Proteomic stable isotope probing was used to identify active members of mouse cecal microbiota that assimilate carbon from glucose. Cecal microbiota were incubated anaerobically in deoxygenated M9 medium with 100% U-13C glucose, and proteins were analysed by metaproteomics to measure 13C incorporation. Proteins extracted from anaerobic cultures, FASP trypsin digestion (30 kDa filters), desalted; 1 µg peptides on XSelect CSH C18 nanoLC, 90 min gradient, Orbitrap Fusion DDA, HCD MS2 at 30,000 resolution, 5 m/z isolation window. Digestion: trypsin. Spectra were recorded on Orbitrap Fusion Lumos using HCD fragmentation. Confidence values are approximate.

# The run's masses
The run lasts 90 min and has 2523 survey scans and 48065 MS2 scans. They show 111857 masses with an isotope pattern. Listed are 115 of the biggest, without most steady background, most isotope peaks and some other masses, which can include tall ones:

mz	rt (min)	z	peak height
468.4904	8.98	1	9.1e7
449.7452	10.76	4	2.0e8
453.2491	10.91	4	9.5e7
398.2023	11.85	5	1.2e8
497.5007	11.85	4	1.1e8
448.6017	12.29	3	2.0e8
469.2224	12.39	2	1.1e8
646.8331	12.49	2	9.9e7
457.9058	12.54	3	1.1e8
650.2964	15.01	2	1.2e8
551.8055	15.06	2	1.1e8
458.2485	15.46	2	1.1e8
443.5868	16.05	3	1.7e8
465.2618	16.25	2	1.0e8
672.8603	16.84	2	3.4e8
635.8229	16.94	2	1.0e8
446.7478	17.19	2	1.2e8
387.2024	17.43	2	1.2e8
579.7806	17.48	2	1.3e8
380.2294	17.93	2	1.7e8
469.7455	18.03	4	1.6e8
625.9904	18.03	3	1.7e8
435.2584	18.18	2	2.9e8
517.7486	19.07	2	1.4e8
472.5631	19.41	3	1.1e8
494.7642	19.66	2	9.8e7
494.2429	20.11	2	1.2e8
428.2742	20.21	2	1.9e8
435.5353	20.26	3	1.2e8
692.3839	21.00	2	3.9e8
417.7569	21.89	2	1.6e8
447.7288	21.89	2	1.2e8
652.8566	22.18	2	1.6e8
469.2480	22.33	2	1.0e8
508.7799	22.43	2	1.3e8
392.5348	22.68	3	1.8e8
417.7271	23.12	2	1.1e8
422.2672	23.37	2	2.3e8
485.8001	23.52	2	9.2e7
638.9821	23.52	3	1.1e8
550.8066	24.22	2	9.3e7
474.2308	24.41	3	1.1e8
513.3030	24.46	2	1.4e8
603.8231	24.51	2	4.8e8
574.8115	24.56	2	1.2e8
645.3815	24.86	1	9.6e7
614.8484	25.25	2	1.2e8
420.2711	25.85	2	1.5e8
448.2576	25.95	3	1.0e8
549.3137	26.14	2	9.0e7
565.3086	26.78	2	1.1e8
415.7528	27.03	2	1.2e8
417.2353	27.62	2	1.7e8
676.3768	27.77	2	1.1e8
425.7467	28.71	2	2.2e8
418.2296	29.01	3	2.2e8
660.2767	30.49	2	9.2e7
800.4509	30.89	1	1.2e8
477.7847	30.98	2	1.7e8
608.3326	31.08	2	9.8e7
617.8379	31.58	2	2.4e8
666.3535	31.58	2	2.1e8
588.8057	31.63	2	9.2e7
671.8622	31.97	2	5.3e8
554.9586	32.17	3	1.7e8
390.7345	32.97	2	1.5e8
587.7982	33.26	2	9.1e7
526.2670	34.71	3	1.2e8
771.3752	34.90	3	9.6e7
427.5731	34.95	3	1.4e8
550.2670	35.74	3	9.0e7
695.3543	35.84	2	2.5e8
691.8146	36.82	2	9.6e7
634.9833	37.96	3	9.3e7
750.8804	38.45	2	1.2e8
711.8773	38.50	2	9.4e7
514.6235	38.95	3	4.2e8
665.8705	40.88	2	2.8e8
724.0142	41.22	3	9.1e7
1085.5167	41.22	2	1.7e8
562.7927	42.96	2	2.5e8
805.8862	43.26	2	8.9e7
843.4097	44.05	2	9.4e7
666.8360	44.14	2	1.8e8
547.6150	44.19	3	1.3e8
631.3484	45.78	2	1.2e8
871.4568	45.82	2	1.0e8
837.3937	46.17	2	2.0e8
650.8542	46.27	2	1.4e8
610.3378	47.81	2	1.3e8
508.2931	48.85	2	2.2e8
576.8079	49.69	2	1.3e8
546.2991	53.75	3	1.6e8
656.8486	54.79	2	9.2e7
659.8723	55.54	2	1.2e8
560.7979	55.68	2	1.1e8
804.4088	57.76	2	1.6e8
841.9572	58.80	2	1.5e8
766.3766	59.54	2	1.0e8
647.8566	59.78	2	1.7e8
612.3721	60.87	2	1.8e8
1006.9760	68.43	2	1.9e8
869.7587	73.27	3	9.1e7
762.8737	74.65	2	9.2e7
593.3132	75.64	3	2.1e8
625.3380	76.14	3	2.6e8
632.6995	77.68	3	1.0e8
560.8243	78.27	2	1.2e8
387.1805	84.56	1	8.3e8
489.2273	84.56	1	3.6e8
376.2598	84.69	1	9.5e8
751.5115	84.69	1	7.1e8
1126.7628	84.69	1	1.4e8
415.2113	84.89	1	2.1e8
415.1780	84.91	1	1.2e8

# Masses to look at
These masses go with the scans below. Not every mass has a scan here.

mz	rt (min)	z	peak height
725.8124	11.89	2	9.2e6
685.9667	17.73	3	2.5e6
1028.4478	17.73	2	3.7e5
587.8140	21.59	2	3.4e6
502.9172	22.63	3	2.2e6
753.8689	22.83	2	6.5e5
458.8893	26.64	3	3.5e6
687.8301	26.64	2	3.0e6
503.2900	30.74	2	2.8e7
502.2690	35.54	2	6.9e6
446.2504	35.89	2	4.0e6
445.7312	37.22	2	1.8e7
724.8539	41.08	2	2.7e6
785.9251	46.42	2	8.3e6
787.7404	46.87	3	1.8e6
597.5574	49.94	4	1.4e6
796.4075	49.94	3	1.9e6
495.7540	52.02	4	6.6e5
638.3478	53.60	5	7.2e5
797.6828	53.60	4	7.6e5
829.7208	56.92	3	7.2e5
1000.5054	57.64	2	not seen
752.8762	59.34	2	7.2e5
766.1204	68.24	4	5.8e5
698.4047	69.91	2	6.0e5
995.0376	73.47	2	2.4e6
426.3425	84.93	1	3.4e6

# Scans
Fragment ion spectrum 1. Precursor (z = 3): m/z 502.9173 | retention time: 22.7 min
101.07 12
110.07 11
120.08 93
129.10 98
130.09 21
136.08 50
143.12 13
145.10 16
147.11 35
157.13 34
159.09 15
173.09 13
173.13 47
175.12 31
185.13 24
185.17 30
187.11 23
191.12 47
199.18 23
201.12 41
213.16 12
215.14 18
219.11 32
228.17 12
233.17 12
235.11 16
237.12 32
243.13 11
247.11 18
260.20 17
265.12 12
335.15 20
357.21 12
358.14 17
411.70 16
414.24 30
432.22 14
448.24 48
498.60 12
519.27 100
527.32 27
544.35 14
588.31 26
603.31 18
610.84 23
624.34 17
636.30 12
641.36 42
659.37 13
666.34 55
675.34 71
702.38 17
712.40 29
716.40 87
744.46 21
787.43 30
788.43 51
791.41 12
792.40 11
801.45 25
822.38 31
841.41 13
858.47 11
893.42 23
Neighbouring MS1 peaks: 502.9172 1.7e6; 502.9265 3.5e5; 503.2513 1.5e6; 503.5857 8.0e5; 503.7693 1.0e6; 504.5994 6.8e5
Identified fragments:
| m/z | ion |
|---|---|
| 519.27 | y4 |
| 120.08 | immonium F |
| 666.34 | y5 |
| 448.24 | y3 |
| 175.12 | y1 |
| 335.15 | y2 |
| 841.41 | b8 |
| 357.21 | b3 |
| 228.17 | b2 |
Suggested sequence: VKEPGDNTFALC(+57.02)R
ID confidence: 99%

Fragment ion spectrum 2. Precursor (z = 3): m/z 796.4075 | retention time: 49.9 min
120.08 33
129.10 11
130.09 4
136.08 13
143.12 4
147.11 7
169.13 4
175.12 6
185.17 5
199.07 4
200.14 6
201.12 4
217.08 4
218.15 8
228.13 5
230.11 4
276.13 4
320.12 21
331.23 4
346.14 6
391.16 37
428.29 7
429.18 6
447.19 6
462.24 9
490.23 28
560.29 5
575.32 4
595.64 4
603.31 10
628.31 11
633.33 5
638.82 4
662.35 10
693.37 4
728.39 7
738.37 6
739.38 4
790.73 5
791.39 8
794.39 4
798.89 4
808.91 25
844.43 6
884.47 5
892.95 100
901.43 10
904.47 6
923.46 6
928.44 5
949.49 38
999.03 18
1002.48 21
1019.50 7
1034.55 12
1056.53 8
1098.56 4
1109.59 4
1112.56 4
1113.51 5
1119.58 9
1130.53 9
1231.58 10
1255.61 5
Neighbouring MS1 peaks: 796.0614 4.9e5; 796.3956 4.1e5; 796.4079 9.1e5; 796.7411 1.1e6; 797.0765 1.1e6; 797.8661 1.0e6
Identified fragments:
| m/z | ion |
|---|---|
| 892.95 | y16++ |
| 949.49 | y17++ |
| 391.16 | b4 |
| 120.08 | immonium F |
| 490.23 | b5 |
| 808.91 | y14++ |
| 1002.48 | y9-NH3 |
| 320.12 | b3 |
| 999.03 | y18++ |
| 1034.55 | y19++ |
| 603.31 | b6 |
| 662.35 | y6 |
| 462.24 | a5 |
| 791.39 | y7 |
| 1019.50 | y9 |
| 844.43 | y15++ |
| 175.12 | y1 |
| 904.47 | y8 |
| 790.73 | p-NH3+++ |
| 575.32 | a6 |
| 638.82 | y11++ |
| 201.12 | int LS |
| 276.13 | int GFA |
Suggested sequence: DGFAVLPAPKDEKDLEGTELSR
ID confidence: 99%

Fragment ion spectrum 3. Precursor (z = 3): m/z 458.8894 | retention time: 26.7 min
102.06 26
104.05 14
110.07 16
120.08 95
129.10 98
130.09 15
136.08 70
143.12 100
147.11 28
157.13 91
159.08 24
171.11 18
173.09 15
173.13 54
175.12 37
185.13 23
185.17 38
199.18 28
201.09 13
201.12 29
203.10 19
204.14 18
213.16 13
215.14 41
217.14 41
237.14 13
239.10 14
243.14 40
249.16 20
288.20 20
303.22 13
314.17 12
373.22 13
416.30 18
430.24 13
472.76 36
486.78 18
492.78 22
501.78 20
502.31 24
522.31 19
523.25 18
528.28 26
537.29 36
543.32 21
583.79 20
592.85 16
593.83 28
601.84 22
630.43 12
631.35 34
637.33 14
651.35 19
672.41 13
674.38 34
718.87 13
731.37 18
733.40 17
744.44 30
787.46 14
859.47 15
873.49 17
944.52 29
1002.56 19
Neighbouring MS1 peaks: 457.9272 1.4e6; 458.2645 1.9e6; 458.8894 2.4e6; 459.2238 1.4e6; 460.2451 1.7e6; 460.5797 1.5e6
Identified fragments:
| m/z | ion |
|---|---|
| 129.10 | y1-H2O |
| 120.08 | immonium F |
| 147.11 | y1 |
| 102.06 | immonium E |
| 203.10 | a2 |
| 523.25 | y9++ |
| 204.14 | y2 |
| 110.07 | immonium H |
| 130.09 | y1-NH3 |
Suggested sequence: TEVHEVEEAFGK
ID confidence: 90%
Probably co-isolated: ALIEAELEAQKR, charge 3, m/z 457.59; its peaks: y1 175.12, b2 185.13, y2 303.22, y4 502.31, y5 631.35, y6 744.44, y8 944.52

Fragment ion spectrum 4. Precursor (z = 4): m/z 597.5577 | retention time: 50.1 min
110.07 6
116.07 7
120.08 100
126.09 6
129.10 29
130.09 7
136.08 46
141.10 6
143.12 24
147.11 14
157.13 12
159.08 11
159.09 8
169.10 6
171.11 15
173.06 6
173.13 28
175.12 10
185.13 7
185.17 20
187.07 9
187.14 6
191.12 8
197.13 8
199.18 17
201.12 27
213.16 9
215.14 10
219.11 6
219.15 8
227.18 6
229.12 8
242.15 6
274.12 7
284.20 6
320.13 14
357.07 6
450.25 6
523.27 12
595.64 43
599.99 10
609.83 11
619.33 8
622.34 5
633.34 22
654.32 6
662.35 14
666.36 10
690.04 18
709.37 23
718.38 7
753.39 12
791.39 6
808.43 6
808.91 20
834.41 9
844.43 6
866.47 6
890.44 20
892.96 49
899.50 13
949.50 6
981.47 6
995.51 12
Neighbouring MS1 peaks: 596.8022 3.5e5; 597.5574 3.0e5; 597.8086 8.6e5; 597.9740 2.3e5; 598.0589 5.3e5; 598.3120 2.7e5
Same neutral mass as scan 2, in a different charge state and at about the same time. The peaks in common include scan 2's b3, y1, y6, y7, y14++, y15++, y16++ and y17++.
Identified fragments:
| m/z | ion |
|---|---|
| 120.08 | immonium F |
| 892.96 | y16++ |
| 595.64 | y16+++ |
| 173.13 | int LS-CO |
| 201.12 | int LS |
| 143.12 | int AV-CO |
| 709.37 | b20+++ |
| 633.34 | y17+++ |
| 808.91 | y14++ |
| 185.17 | int VL-CO |
| 690.04 | y19+++ |
| 171.11 | int AV |
| 662.35 | y6 |
| 320.13 | b3 |
| 159.08 | int GT |
| 175.12 | y1 |
| 666.36 | y18+++ |
| 187.07 | int EG |
| 213.16 | int VL |
| 229.12 | int DL |
| 191.12 | int FA-CO |
| 219.11 | int FA |
| 173.06 | b2 |
| 949.50 | y17++ |
| 169.10 | int PA |
| 791.39 | y7 |
| 284.20 | int AVL |
| 141.10 | int PA-CO |
| 844.43 | y15++ |
Suggested sequence: DGFAVLPAPKDEKDLEGTELSR
ID confidence: 99%

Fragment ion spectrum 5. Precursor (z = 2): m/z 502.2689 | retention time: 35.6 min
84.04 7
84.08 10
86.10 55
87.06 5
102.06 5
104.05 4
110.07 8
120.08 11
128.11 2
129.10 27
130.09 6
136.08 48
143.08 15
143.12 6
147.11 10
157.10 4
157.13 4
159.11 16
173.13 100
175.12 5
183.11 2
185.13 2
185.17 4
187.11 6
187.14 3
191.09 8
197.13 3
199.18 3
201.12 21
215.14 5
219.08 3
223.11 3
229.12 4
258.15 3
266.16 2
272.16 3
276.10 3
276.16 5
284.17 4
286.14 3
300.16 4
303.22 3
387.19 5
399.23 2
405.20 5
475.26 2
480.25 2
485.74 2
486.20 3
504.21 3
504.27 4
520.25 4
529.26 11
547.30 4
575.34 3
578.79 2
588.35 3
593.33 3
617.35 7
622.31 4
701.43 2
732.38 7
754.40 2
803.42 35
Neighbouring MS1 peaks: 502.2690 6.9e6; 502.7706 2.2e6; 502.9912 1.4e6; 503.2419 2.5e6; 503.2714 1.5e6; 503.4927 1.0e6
Identified fragments:
| m/z | ion |
|---|---|
| 173.13 | a2 |
| 86.10 | immonium L/I |
| 803.42 | y7 |
| 129.10 | y1-H2O |
| 201.12 | b2 |
| 84.08 | immonium K-NH3 |
| 147.11 | y1 |
| 617.35 | y5 |
| 732.38 | y6 |
| 84.04 | immonium E-H2O |
| 130.09 | y1-NH3 |
| 387.19 | b4 |
| 276.16 | y2 |
| 405.20 | y3 |
| 102.06 | immonium E |
| 504.27 | y4 |
| 229.12 | int DL |
| 157.13 | int IA-CO |
| 300.16 | int IAD |
| 258.15 | y2-H2O |
| 272.16 | b3 |
| 185.13 | int IA |
| 183.11 | b2-H2O |
| 399.23 | int ADLV |
Suggested sequence: SIADLVEEK
ID confidence: 99%

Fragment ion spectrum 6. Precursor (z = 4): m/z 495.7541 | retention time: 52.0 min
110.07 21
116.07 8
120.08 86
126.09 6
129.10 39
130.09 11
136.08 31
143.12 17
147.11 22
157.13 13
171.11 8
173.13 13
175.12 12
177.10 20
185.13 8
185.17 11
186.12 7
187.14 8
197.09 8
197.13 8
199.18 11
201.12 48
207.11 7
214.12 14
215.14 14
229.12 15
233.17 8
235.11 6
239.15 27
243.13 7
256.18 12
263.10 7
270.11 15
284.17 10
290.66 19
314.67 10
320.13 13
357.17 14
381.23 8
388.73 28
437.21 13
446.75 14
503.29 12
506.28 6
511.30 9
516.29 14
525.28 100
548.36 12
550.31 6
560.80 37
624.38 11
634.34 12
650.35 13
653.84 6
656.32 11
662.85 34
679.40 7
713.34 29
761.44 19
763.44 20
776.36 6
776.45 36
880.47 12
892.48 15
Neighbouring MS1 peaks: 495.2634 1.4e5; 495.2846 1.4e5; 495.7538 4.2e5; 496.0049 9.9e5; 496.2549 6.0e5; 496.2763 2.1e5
Identified fragments:
| m/z | ion |
|---|---|
| 525.28 | b5 |
| 120.08 | immonium F |
| 201.12 | int DI-CO |
| 129.10 | y1-H2O |
| 560.80 | y9++ |
| 662.85 | y11++ |
| 713.34 | b7 |
| 239.15 | b2-NH3 |
| 147.11 | y1 |
| 110.07 | immonium H |
| 761.44 | y6 |
| 892.48 | y7 |
| 270.11 | int PGD |
| 229.12 | int DI |
| 446.75 | y7++ |
| 357.17 | b7++ |
| 320.13 | int GFD |
| 256.18 | b2 |
| 634.34 | y10++ |
| 503.29 | y8++ |
| 656.32 | b6 |
| 624.38 | y5 |
| 130.09 | y1-NH3 |
| 284.17 | y2 |
| 511.30 | y4 |
| 381.23 | y6++ |
| 263.10 | int FD |
| 235.11 | int FD-CO |
| 653.84 | y11-H2O++ |
Suggested sequence: VRPGDMGFDIMHINLHK
ID confidence: 99%

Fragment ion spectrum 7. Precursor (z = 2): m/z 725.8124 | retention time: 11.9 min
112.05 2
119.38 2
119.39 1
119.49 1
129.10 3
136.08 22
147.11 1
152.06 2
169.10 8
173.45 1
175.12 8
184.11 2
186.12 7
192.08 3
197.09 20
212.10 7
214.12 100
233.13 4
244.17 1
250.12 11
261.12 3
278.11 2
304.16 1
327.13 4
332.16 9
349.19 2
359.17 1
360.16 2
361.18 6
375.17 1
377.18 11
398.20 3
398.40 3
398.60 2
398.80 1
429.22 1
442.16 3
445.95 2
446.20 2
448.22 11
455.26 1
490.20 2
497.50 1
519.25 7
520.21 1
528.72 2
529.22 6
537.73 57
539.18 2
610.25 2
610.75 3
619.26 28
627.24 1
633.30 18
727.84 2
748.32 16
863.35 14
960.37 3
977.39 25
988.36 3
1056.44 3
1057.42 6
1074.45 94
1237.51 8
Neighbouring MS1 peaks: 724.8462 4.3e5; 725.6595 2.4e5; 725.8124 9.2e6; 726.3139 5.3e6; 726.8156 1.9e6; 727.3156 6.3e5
Identified fragments:
| m/z | ion |
|---|---|
| 214.12 | b2 |
| 1074.45 | y10 |
| 537.73 | y10++ |
| 619.26 | y11++ |
| 977.39 | y9 |
| 136.08 | immonium Y |
| 197.09 | b2-NH3 |
| 633.30 | y6 |
| 748.32 | y7 |
| 863.35 | y8 |
| 377.18 | b3 |
| 448.22 | y4 |
| 250.12 | int NY-CO |
| 1237.51 | y11 |
| 175.12 | y1 |
| 186.12 | a2 |
| 519.25 | y5 |
| 212.10 | int PN |
| 529.22 | y10-NH3++ |
| 361.18 | y3 |
| 1057.42 | y10-NH3 |
| 233.13 | int YP-CO |
| 327.13 | int PND |
| 442.16 | int PNDD |
| 610.75 | y11-NH3++ |
| 261.12 | int YP |
| 960.37 | y9-NH3 |
| 1056.44 | y10-H2O |
| 360.16 | b3-NH3 |
| 528.72 | y10-H2O++ |
| 278.11 | int NY |
| 184.11 | int PN-CO |
| 349.19 | a3 |
| 610.25 | y11-H2O++ |
| 490.20 | int YPND |
| 375.17 | int NYP |
| 627.24 | int PNDDNA |
| 359.17 | b3-H2O |
| 304.16 | y2 |
Suggested sequence: VNYPNDDNASGER
ID confidence: 99%

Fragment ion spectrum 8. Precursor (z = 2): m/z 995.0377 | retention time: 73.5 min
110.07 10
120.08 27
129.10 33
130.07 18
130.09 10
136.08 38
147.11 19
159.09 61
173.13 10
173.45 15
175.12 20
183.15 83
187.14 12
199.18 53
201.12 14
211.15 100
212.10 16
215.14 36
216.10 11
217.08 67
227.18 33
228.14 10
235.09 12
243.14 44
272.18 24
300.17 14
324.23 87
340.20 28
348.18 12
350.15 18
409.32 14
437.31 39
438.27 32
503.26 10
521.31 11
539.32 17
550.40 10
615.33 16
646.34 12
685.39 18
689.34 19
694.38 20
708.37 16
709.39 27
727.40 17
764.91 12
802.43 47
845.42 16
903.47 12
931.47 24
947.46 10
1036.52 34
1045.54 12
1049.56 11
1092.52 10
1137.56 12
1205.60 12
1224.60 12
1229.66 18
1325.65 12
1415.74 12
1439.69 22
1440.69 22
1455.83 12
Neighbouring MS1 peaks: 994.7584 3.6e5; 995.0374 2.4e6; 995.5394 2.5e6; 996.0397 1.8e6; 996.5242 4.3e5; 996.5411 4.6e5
Identified fragments:
| m/z | ion |
|---|---|
| 324.23 | b3 |
| 217.08 | y2-H2O |
| 159.09 | immonium W |
| 199.18 | a2 |
| 802.43 | int PNKYWI |
| 437.31 | b4 |
| 136.08 | immonium Y |
| 1036.52 | y8 |
| 227.18 | b2 |
| 438.27 | int PLIN |
| 340.20 | int PNK |
| 1440.69 | y12 M+1 |
| 1439.69 | y12 |
| 689.34 | int PNKYW |
| 539.32 | int PLINT |
| 409.32 | a4 |
| 235.09 | y2 |
| 1224.60 | y10 |
| 1455.83 | b13 |
| 1137.56 | y9 |
| 348.18 | y3 |
| 1325.65 | y11 |
| 503.26 | int PNKY |
| 550.40 | b5 |
Suggested sequence: LLPLINTSTPNKYWIES
ID confidence: 99%

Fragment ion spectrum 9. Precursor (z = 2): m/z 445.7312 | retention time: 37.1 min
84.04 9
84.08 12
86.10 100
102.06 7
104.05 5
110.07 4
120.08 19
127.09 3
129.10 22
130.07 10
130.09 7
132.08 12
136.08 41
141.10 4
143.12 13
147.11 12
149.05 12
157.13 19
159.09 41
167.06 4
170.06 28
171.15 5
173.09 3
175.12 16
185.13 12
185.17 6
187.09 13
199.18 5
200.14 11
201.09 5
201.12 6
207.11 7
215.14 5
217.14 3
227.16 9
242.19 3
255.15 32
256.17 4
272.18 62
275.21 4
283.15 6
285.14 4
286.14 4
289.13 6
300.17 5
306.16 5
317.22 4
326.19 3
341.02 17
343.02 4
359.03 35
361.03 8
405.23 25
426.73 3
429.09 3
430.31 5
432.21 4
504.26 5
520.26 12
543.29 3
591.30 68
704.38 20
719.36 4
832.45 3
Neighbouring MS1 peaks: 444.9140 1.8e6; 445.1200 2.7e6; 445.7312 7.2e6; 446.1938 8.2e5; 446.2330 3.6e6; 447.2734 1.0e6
Identified fragments:
| m/z | ion |
|---|---|
| 86.10 | immonium L/I |
| 591.30 | y5 |
| 272.18 | a2 |
| 159.09 | immonium W |
| 405.23 | y3 |
| 704.38 | y6 |
| 157.13 | int IA-CO |
| 175.12 | y1 |
| 185.13 | int IA |
| 520.26 | y4 |
| 289.13 | y2-NH3 |
| 104.05 | immonium M |
| 306.16 | y2 |
| 300.17 | b2 |
| 286.14 | int ADV |
Suggested sequence: WIADVMR
ID confidence: 99%

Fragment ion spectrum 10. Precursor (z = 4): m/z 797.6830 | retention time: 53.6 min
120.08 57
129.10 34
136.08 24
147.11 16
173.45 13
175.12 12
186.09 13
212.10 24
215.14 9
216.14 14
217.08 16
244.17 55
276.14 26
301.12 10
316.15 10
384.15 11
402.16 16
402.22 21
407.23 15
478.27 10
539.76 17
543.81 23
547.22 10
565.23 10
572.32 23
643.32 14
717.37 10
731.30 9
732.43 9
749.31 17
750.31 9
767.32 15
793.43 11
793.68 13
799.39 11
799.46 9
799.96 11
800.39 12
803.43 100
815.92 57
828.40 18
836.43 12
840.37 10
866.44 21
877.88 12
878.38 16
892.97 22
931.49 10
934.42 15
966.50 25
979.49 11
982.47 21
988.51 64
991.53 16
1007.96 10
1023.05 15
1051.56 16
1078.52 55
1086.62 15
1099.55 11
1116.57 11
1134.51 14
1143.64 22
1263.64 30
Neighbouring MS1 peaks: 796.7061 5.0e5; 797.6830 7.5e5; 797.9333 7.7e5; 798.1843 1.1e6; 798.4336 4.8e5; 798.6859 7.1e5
Identified fragments:
| m/z | ion |
|---|---|
| 120.08 | immonium F |
| 129.10 | y1-H2O |
| 966.50 | b17++ |
| 572.32 | y12++ |
| 543.81 | y11++ |
| 892.97 | b16++ |
| 1143.64 | y12 |
| 147.11 | y1 |
| 1051.56 | b19++ |
| 991.53 | y28+++ |
| 1086.62 | y11 |
| 1023.05 | b18++ |
| 216.14 | b2 |
| 793.68 | p-NH3++++ M+1 |
| 836.43 | b15++ |
| 793.43 | p-NH3++++ |
| 732.43 | y7 |
Suggested sequence: SKAQIQDENRPIGSFLFLGPTGVGKTEVAK
ID confidence: 90%

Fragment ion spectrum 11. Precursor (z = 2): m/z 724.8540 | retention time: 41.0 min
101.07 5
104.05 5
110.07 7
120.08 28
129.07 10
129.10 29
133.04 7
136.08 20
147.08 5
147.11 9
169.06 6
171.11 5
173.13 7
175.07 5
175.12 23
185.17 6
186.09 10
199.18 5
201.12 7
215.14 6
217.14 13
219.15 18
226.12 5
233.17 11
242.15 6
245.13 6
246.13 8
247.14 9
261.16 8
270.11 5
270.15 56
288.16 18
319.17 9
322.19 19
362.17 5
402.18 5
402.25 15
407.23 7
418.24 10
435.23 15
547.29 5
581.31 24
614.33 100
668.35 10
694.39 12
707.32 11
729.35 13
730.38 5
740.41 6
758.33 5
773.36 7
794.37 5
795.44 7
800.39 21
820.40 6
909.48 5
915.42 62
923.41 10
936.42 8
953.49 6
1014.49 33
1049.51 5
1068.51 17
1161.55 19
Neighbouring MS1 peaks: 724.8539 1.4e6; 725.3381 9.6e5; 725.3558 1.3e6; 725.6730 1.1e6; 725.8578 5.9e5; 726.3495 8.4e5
Identified fragments:
| m/z | ion |
|---|---|
| 614.33 | y5 |
| 915.42 | y8 |
| 270.15 | b3-H2O |
| 1014.49 | y9 |
| 120.08 | immonium F |
| 175.12 | y1 |
| 800.39 | y7 |
| 1161.55 | y10 |
| 288.16 | b3 |
| 219.15 | int FV-CO |
| 435.23 | b4 |
| 402.25 | y3 |
| 729.35 | y6 |
| 233.17 | int IF-CO |
| 247.14 | int FV |
| 261.16 | int IF |
| 407.23 | a4 |
| 173.13 | int SI-CO |
| 201.12 | int SI |
| 101.07 | immonium Q |
| 362.17 | int FVD |
| 175.07 | b2 |
| 147.08 | a2 |
Suggested sequence: SSIFVDADPDQVR
ID confidence: 99%

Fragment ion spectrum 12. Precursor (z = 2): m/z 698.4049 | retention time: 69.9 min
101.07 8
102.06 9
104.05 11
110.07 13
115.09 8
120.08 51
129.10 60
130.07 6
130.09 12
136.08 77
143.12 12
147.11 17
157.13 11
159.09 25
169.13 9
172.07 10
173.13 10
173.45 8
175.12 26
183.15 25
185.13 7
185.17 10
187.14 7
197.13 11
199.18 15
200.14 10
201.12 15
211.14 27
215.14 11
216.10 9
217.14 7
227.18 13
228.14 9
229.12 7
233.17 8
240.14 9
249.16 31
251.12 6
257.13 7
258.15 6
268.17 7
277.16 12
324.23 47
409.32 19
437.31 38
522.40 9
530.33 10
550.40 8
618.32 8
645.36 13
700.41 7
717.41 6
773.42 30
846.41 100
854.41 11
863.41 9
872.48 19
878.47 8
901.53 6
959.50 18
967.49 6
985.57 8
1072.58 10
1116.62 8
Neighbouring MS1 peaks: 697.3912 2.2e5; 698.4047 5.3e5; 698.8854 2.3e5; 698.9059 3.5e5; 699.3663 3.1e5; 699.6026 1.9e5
Identified fragments:
| m/z | ion |
|---|---|
| 846.41 | y8 |
| 324.23 | b3 |
| 437.31 | b4 |
| 211.14 | b2 |
| 175.12 | y1 |
| 183.15 | a2 |
| 409.32 | a4 |
| 959.50 | y9 |
| 104.05 | immonium M |
| 1072.58 | y10 |
| 228.14 | int VAG |
| 522.40 | a5 |
| 102.06 | immonium E |
| 550.40 | b5 |
| 618.32 | y6 |
Suggested sequence: LPLLIPMSEVAGR
ID confidence: 99%
Probably co-isolated: VKYPYNMSQLVQDELLR, charge 3, m/z 699.37; its peaks: y4 530.33, y5 645.36, y6 773.42, y7 872.48, y8 985.57

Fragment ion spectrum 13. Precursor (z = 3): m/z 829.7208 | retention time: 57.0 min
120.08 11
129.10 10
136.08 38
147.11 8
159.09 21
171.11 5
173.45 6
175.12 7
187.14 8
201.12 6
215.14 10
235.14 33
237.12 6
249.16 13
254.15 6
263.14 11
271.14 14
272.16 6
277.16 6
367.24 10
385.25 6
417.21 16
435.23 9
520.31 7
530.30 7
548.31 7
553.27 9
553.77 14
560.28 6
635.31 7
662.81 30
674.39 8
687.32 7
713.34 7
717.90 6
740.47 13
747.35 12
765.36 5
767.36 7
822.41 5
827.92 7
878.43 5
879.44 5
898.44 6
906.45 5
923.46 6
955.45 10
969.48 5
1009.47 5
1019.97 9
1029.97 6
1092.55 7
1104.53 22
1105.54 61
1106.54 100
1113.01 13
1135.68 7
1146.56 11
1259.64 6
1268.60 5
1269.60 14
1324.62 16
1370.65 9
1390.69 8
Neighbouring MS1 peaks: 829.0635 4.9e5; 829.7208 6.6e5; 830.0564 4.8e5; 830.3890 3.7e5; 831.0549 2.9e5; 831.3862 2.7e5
Identified fragments:
| m/z | ion |
|---|---|
| 136.08 | immonium Y |
| 235.14 | a2 |
| 662.81 | y12++ |
| 159.09 | immonium W |
| 1324.62 | y12 |
| 1113.01 | y20++ |
| 263.14 | b2 |
| 129.10 | y1-H2O |
| 955.45 | y18++ |
| 1019.97 | y19++ |
| 147.11 | y1 |
| 713.34 | y13++ |
| 879.44 | y8 M+1 |
| 878.43 | y8 |
Suggested sequence: VYWEDGAQITPPHDSGIMDEVK
ID confidence: 90%

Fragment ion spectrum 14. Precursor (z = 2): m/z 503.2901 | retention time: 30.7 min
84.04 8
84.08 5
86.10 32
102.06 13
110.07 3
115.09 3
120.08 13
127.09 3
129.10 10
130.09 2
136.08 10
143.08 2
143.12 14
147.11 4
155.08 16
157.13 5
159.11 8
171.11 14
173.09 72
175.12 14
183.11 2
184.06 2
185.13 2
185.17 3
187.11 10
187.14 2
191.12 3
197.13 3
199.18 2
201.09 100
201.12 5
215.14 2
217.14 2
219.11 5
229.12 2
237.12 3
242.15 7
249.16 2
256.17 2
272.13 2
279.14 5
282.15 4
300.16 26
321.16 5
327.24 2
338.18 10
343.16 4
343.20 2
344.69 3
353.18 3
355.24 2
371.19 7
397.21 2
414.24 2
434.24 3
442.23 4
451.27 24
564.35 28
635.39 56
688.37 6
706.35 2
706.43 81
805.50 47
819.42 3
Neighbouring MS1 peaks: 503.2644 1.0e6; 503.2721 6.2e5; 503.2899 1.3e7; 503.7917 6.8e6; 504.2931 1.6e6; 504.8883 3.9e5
Identified fragments: nothing assigned
Suggested sequence: no reliable match

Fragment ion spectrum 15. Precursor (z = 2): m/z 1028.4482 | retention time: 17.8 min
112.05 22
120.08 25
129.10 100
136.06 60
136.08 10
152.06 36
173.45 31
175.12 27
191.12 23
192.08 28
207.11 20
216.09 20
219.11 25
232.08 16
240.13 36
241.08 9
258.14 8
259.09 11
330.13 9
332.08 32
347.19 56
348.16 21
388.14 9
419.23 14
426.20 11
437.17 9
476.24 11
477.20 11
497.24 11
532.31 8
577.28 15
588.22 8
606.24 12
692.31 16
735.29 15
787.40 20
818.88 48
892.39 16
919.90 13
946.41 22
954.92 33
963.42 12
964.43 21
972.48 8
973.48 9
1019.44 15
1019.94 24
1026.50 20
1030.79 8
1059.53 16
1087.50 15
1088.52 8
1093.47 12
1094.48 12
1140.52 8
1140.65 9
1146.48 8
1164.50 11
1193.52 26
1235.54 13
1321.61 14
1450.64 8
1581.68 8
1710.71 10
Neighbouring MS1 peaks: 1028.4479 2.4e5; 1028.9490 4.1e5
Identified fragments:
| m/z | ion |
|---|---|
| 347.19 | y3 |
| 954.92 | b17++ |
| 1193.52 | y11 |
| 219.11 | b2 |
| 120.08 | immonium F |
| 1019.94 | p-NH3++ |
| 191.12 | a2 |
| 946.41 | b8-H2O |
| 348.16 | b3 |
| 964.43 | b8 |
| 892.39 | y8 |
| 692.31 | y6 |
| 1019.44 | p-H2O++ |
| 735.29 | b6 |
| 577.28 | y5 |
| 1321.61 | y12 |
| 1235.54 | b11 |
| 963.42 | y9 |
| 1094.48 | b9 M+1 |
| 606.24 | b5 |
| 1093.47 | b9 |
| 476.24 | y4 |
| 1164.50 | b10 |
| 477.20 | b4 |
| 330.13 | int AEE |
| 388.14 | int EEE |
| 1450.64 | y13 |
| 1146.48 | b10-H2O |
Suggested sequence: FAEEEEKTEAAEDTEKAE
ID confidence: 99%

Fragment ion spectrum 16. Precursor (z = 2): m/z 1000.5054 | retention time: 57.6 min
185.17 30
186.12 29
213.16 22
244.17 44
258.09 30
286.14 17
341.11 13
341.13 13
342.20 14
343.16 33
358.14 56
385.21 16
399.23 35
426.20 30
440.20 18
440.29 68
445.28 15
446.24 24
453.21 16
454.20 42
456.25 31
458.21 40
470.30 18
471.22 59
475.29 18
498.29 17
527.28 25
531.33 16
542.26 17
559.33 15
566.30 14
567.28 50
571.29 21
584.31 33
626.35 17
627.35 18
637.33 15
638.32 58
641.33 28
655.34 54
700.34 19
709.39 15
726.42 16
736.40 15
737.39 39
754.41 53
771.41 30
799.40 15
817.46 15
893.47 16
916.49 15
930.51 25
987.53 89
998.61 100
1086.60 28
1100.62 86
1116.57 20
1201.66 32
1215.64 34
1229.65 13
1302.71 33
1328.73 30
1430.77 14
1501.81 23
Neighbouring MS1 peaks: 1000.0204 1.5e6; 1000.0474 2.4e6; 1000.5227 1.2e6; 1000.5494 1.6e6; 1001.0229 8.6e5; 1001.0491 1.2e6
Identified fragments:
| m/z | ion |
|---|---|
| 987.53 | y9 |
| 584.31 | y5-NH3 |
| 1116.57 | y10 |
| 916.49 | y8 |
| 1229.65 | y11 |
Suggested sequence: ISVNNNELEASIDQINAR
ID confidence: 60%
Probably co-isolated: VIEGVAQTTPSVMQLGAAVK, charge 2, m/z 1000.05; its peaks: b2 213.16, b3 342.20, b4 399.23, y5 445.28, b5 498.29, y8 817.46, y11 1100.62, y12 1201.66, y13 1302.71, y14 1430.77, y15 1501.81

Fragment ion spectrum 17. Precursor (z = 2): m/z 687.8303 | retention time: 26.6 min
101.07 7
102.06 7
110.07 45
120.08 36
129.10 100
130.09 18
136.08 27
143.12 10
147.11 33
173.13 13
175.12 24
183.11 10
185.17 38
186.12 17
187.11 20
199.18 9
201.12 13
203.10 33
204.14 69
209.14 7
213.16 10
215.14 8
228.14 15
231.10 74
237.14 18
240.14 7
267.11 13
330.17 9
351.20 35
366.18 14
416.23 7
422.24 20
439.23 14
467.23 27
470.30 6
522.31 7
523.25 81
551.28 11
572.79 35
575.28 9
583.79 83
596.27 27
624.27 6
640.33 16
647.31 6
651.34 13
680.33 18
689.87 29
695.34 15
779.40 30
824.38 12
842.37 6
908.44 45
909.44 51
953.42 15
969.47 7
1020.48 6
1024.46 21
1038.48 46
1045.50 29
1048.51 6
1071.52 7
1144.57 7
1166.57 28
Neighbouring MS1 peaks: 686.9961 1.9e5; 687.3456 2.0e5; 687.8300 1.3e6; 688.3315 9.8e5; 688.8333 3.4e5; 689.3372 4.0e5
Same neutral mass as scan 3, at another charge and at about the same time. The peaks in common include that scan's y1, y2 and y9++.
Identified fragments:
| m/z | ion |
|---|---|
| 129.10 | y1-H2O |
| 523.25 | y9++ |
| 231.10 | b2 |
| 204.14 | y2 |
| 909.44 | y8 M+1 |
| 110.07 | immonium H |
| 908.44 | y8 |
| 120.08 | immonium F |
| 572.79 | y10++ |
| 351.20 | y3 |
| 203.10 | a2 |
| 147.11 | y1 |
| 779.40 | y7 |
| 1045.50 | y9 |
| 596.27 | b5 |
| 467.23 | b4 |
| 1024.46 | b9 |
| 422.24 | y4 |
| 187.11 | y2-NH3 |
| 237.14 | int VH |
| 130.09 | y1-NH3 |
| 680.33 | y6 |
| 186.12 | y2-H2O |
| 695.34 | b6 |
| 953.42 | b8 |
| 366.18 | int EVH |
| 439.23 | a4 |
| 267.11 | int HE |
| 824.38 | b7 |
| 551.28 | y5 |
| 330.17 | b3 |
| 209.14 | int VH-CO |
| 1144.57 | y10 |
| 102.06 | immonium E |
Suggested sequence: TEVHEVEEAFGK
ID confidence: 99%

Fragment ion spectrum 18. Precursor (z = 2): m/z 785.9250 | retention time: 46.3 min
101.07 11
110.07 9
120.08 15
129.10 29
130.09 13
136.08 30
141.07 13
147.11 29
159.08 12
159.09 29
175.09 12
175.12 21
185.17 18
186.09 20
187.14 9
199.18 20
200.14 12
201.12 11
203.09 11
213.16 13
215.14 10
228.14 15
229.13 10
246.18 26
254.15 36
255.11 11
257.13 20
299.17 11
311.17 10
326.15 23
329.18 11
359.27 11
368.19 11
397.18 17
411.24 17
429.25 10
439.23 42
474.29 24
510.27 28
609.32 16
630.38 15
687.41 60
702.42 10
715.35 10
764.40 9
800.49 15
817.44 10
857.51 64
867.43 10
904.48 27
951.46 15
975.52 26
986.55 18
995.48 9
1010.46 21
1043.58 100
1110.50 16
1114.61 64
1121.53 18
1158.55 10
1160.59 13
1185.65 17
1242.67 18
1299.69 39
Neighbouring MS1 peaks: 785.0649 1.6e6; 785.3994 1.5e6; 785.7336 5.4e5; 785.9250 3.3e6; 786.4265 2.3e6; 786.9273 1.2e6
Identified fragments:
| m/z | ion |
|---|---|
| 1043.58 | y11 |
| 857.51 | y9 |
| 1114.61 | y12 |
| 687.41 | y7 |
| 439.23 | b6-H2O |
| 1299.69 | y15 |
| 254.15 | b3-H2O |
| 129.10 | y1-H2O |
| 147.11 | y1 |
| 510.27 | b7-H2O |
| 246.18 | y2 |
| 474.29 | y4 |
| 186.09 | int GGA |
| 257.13 | int GGAA |
| 1242.67 | y14 |
| 986.55 | y10 |
| 185.17 | int IV-CO |
| 1185.65 | y13 |
| 630.38 | y6 |
| 228.14 | int IGG |
| 800.49 | y8 |
| 213.16 | int IV |
| 141.07 | b2-H2O |
| 130.09 | y1-NH3 |
| 159.08 | b2 |
| 359.27 | y3 |
| 329.18 | b4 |
| 299.17 | int IGGA |
| 368.19 | b5-H2O |
| 311.17 | b4-H2O |
| 215.14 | int TI |
| 187.14 | int TI-CO |
Suggested sequence: GTIGGAAGEGLGGVDIVK
ID confidence: 99%
Probably co-isolated: VMIHQPMGGIQGQASDIEITAR, charge 3, m/z 784.73; its peaks: y1 175.12, b5 609.32, y6 702.42, y7 817.44, y8 904.48, b9 951.46, y9 975.52, y11 1160.59

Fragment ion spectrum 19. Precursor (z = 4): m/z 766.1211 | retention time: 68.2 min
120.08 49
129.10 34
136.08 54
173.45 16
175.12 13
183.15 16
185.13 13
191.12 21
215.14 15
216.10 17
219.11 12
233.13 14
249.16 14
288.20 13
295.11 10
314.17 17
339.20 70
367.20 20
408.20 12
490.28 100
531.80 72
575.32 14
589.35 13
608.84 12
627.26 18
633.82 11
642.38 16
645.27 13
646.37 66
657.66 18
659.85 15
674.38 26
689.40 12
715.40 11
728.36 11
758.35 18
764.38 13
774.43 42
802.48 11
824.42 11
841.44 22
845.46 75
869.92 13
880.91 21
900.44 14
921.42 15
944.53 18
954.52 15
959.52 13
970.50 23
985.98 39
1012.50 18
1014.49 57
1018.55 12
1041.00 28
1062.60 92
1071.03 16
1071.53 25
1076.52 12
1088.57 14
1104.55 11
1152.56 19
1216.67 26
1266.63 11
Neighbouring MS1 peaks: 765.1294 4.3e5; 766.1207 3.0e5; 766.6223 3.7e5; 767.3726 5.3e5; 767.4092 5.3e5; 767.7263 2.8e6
Identified fragments:
| m/z | ion |
|---|---|
| 1014.49 | y18++ |
| 136.08 | immonium Y |
| 120.08 | immonium F |
| 985.98 | y17++ |
| 129.10 | y1-H2O |
| 1071.53 | y19++ M+1 |
| 880.91 | y15++ |
| 1152.56 | y20++ |
| 758.35 | b7 |
| 657.66 | y17+++ |
| 627.26 | b6-H2O |
| 1071.03 | y19++ |
| 921.42 | b8 |
| 215.14 | a2 |
| 645.27 | b6 |
Suggested sequence: EIGC(+57.02)NAIYIGPLFESVGHGYETTDYKK
ID confidence: 60%

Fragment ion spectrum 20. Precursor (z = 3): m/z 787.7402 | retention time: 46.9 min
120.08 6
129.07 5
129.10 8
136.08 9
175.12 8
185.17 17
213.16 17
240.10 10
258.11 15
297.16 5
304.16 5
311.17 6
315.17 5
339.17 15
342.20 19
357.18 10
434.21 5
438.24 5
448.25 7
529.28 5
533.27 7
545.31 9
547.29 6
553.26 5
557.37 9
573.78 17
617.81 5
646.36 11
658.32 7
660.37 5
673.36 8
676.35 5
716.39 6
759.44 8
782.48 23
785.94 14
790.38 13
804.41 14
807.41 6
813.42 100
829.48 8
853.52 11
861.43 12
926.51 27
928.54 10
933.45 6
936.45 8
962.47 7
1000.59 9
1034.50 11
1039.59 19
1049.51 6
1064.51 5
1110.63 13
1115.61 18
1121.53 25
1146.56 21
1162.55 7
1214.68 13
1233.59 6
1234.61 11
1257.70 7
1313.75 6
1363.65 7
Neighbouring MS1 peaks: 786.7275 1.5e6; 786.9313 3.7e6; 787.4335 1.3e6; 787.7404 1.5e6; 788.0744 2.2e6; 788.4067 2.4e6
Identified fragments:
| m/z | ion |
|---|---|
| 1146.56 | y12 |
| 573.78 | y12++ |
| 804.41 | y8 |
| 861.43 | y9 |
| 545.31 | y5 |
| 175.12 | y1 |
| 829.48 | b8 |
| 962.47 | y10 |
| 716.39 | b7 |
| 1233.59 | y13 |
| 1049.51 | y11 |
| 676.35 | y6 |
| 304.16 | y2 |
Suggested sequence: SKNSSIVLVAESPSTGGAMGLAER
ID confidence: 99%
Probably co-isolated: VSQFALLPQGQVER, charge 2, m/z 786.43; its peaks: b3 315.17, b5 533.27, b6 646.36, b7 759.44, y7 813.42, y8 926.51, y9 1039.59, y10 1110.63, y11 1257.70

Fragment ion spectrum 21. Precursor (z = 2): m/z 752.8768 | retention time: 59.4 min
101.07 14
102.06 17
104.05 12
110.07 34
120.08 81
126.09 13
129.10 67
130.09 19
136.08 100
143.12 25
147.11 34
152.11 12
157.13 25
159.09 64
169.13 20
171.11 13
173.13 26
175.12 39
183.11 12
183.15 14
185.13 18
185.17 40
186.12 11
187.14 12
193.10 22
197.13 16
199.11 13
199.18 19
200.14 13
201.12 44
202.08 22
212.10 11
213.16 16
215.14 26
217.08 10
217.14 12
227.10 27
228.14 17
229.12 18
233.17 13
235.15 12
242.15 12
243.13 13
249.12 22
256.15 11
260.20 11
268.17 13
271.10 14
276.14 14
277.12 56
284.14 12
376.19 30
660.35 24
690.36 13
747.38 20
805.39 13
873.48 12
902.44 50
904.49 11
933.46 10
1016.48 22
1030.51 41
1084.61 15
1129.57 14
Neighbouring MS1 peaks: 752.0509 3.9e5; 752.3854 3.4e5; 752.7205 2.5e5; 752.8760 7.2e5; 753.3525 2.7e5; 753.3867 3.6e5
Identified fragments:
| m/z | ion |
|---|---|
| 120.08 | immonium F |
| 277.12 | b2 |
| 902.44 | y7 |
| 175.12 | y1 |
| 376.19 | b3 |
| 249.12 | a2 |
| 1016.48 | y8 |
| 102.06 | immonium E |
| 1129.57 | y9 |
| 690.36 | y5 |
| 805.39 | y6 |
Suggested sequence: FEVLNPDLEIC(+57.02)R
ID confidence: 99%

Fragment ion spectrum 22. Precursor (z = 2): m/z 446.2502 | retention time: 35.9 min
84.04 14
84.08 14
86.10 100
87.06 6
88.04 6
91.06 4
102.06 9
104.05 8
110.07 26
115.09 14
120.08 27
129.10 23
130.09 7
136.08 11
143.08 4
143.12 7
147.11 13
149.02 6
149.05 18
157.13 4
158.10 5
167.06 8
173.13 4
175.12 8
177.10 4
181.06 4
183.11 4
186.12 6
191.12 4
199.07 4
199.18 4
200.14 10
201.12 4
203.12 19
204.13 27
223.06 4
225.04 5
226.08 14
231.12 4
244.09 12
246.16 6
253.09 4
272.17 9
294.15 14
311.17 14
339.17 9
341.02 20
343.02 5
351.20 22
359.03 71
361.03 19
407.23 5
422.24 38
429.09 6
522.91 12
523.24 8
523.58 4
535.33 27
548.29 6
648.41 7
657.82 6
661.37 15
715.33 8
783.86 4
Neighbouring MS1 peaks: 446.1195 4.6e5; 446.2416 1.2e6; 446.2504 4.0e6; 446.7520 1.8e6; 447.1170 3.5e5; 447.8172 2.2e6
Identified fragments:
| m/z | ion |
|---|---|
| 86.10 | immonium L/I |
| 422.24 | y4 |
| 535.33 | y5 |
| 120.08 | immonium F |
| 204.13 | y2 |
| 129.10 | y1-H2O |
| 351.20 | y3 |
| 84.08 | immonium K-NH3 |
| 226.08 | b2-H2O |
| 84.04 | immonium E-H2O |
| 147.11 | y1 |
| 244.09 | b2 |
| 339.17 | b3-H2O |
| 102.06 | a1 |
| 648.41 | y6 |
| 130.09 | y1-NH3 |
| 87.06 | immonium N |
| 186.12 | y2-H2O |
Suggested sequence: ENILAFGK
ID confidence: 99%

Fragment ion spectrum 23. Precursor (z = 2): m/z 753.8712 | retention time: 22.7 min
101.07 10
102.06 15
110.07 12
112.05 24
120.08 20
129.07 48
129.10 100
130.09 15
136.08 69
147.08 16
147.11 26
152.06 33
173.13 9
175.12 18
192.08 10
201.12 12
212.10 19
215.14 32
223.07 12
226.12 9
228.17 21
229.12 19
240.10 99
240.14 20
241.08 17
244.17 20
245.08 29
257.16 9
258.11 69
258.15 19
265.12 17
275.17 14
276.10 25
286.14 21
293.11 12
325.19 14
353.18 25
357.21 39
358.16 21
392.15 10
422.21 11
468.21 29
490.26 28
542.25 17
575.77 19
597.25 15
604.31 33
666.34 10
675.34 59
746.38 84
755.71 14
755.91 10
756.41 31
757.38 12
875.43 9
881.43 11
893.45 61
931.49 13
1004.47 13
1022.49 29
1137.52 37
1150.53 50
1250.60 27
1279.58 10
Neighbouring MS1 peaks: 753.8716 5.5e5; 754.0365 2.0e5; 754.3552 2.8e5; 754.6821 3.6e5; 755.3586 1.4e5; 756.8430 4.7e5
The same neutral mass as scan 1, in a different charge state and at about the same time. Shared peaks include scan 1's b2, b3, y1 and y5.
Identified fragments:
| m/z | ion |
|---|---|
| 1150.53 | y10 |
| 357.21 | b3 |
| 228.17 | b2 |
| 120.08 | immonium F |
| 575.77 | y10++ |
| 175.12 | y1 |
| 102.06 | immonium E |
| 881.43 | y7 |
| 666.34 | y5 |
| 1279.58 | y11 |
Suggested sequence: VKEPGDNTFALC(+57.02)R
ID confidence: 90%

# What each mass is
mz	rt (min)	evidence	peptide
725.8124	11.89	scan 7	VNYPNDDNASGER
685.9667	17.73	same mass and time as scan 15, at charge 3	FAEEEEKTEAAEDTEKAE
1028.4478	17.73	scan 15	FAEEEEKTEAAEDTEKAE
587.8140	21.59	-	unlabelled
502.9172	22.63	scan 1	VKEPGDNTFALC(+57.02)R
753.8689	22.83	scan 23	VKEPGDNTFALC(+57.02)R
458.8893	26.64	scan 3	TEVHEVEEAFGK
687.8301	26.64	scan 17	TEVHEVEEAFGK
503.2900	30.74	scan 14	unlabelled
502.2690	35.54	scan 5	SIADLVEEK
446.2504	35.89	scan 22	ENILAFGK
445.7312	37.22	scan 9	WIADVMR
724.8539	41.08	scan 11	SSIFVDADPDQVR
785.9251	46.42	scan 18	GTIGGAAGEGLGGVDIVK
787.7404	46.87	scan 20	SKNSSIVLVAESPSTGGAMGLAER
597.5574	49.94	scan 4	DGFAVLPAPKDEKDLEGTELSR
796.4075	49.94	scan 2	DGFAVLPAPKDEKDLEGTELSR
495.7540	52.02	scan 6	VRPGDMGFDIMHINLHK
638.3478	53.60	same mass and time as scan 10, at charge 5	SKAQIQDENRPIGSFLFLGPTGVGKTEVAK
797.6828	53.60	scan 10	SKAQIQDENRPIGSFLFLGPTGVGKTEVAK
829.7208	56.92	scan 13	VYWEDGAQITPPHDSGIMDEVK
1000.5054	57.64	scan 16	ISVNNNELEASIDQINAR (uncertain)
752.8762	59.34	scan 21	FEVLNPDLEIC(+57.02)R
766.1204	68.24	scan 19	EIGC(+57.02)NAIYIGPLFESVGHGYETTDYKK (uncertain)
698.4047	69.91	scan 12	LPLLIPMSEVAGR
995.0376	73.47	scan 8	LLPLINTSTPNKYWIES
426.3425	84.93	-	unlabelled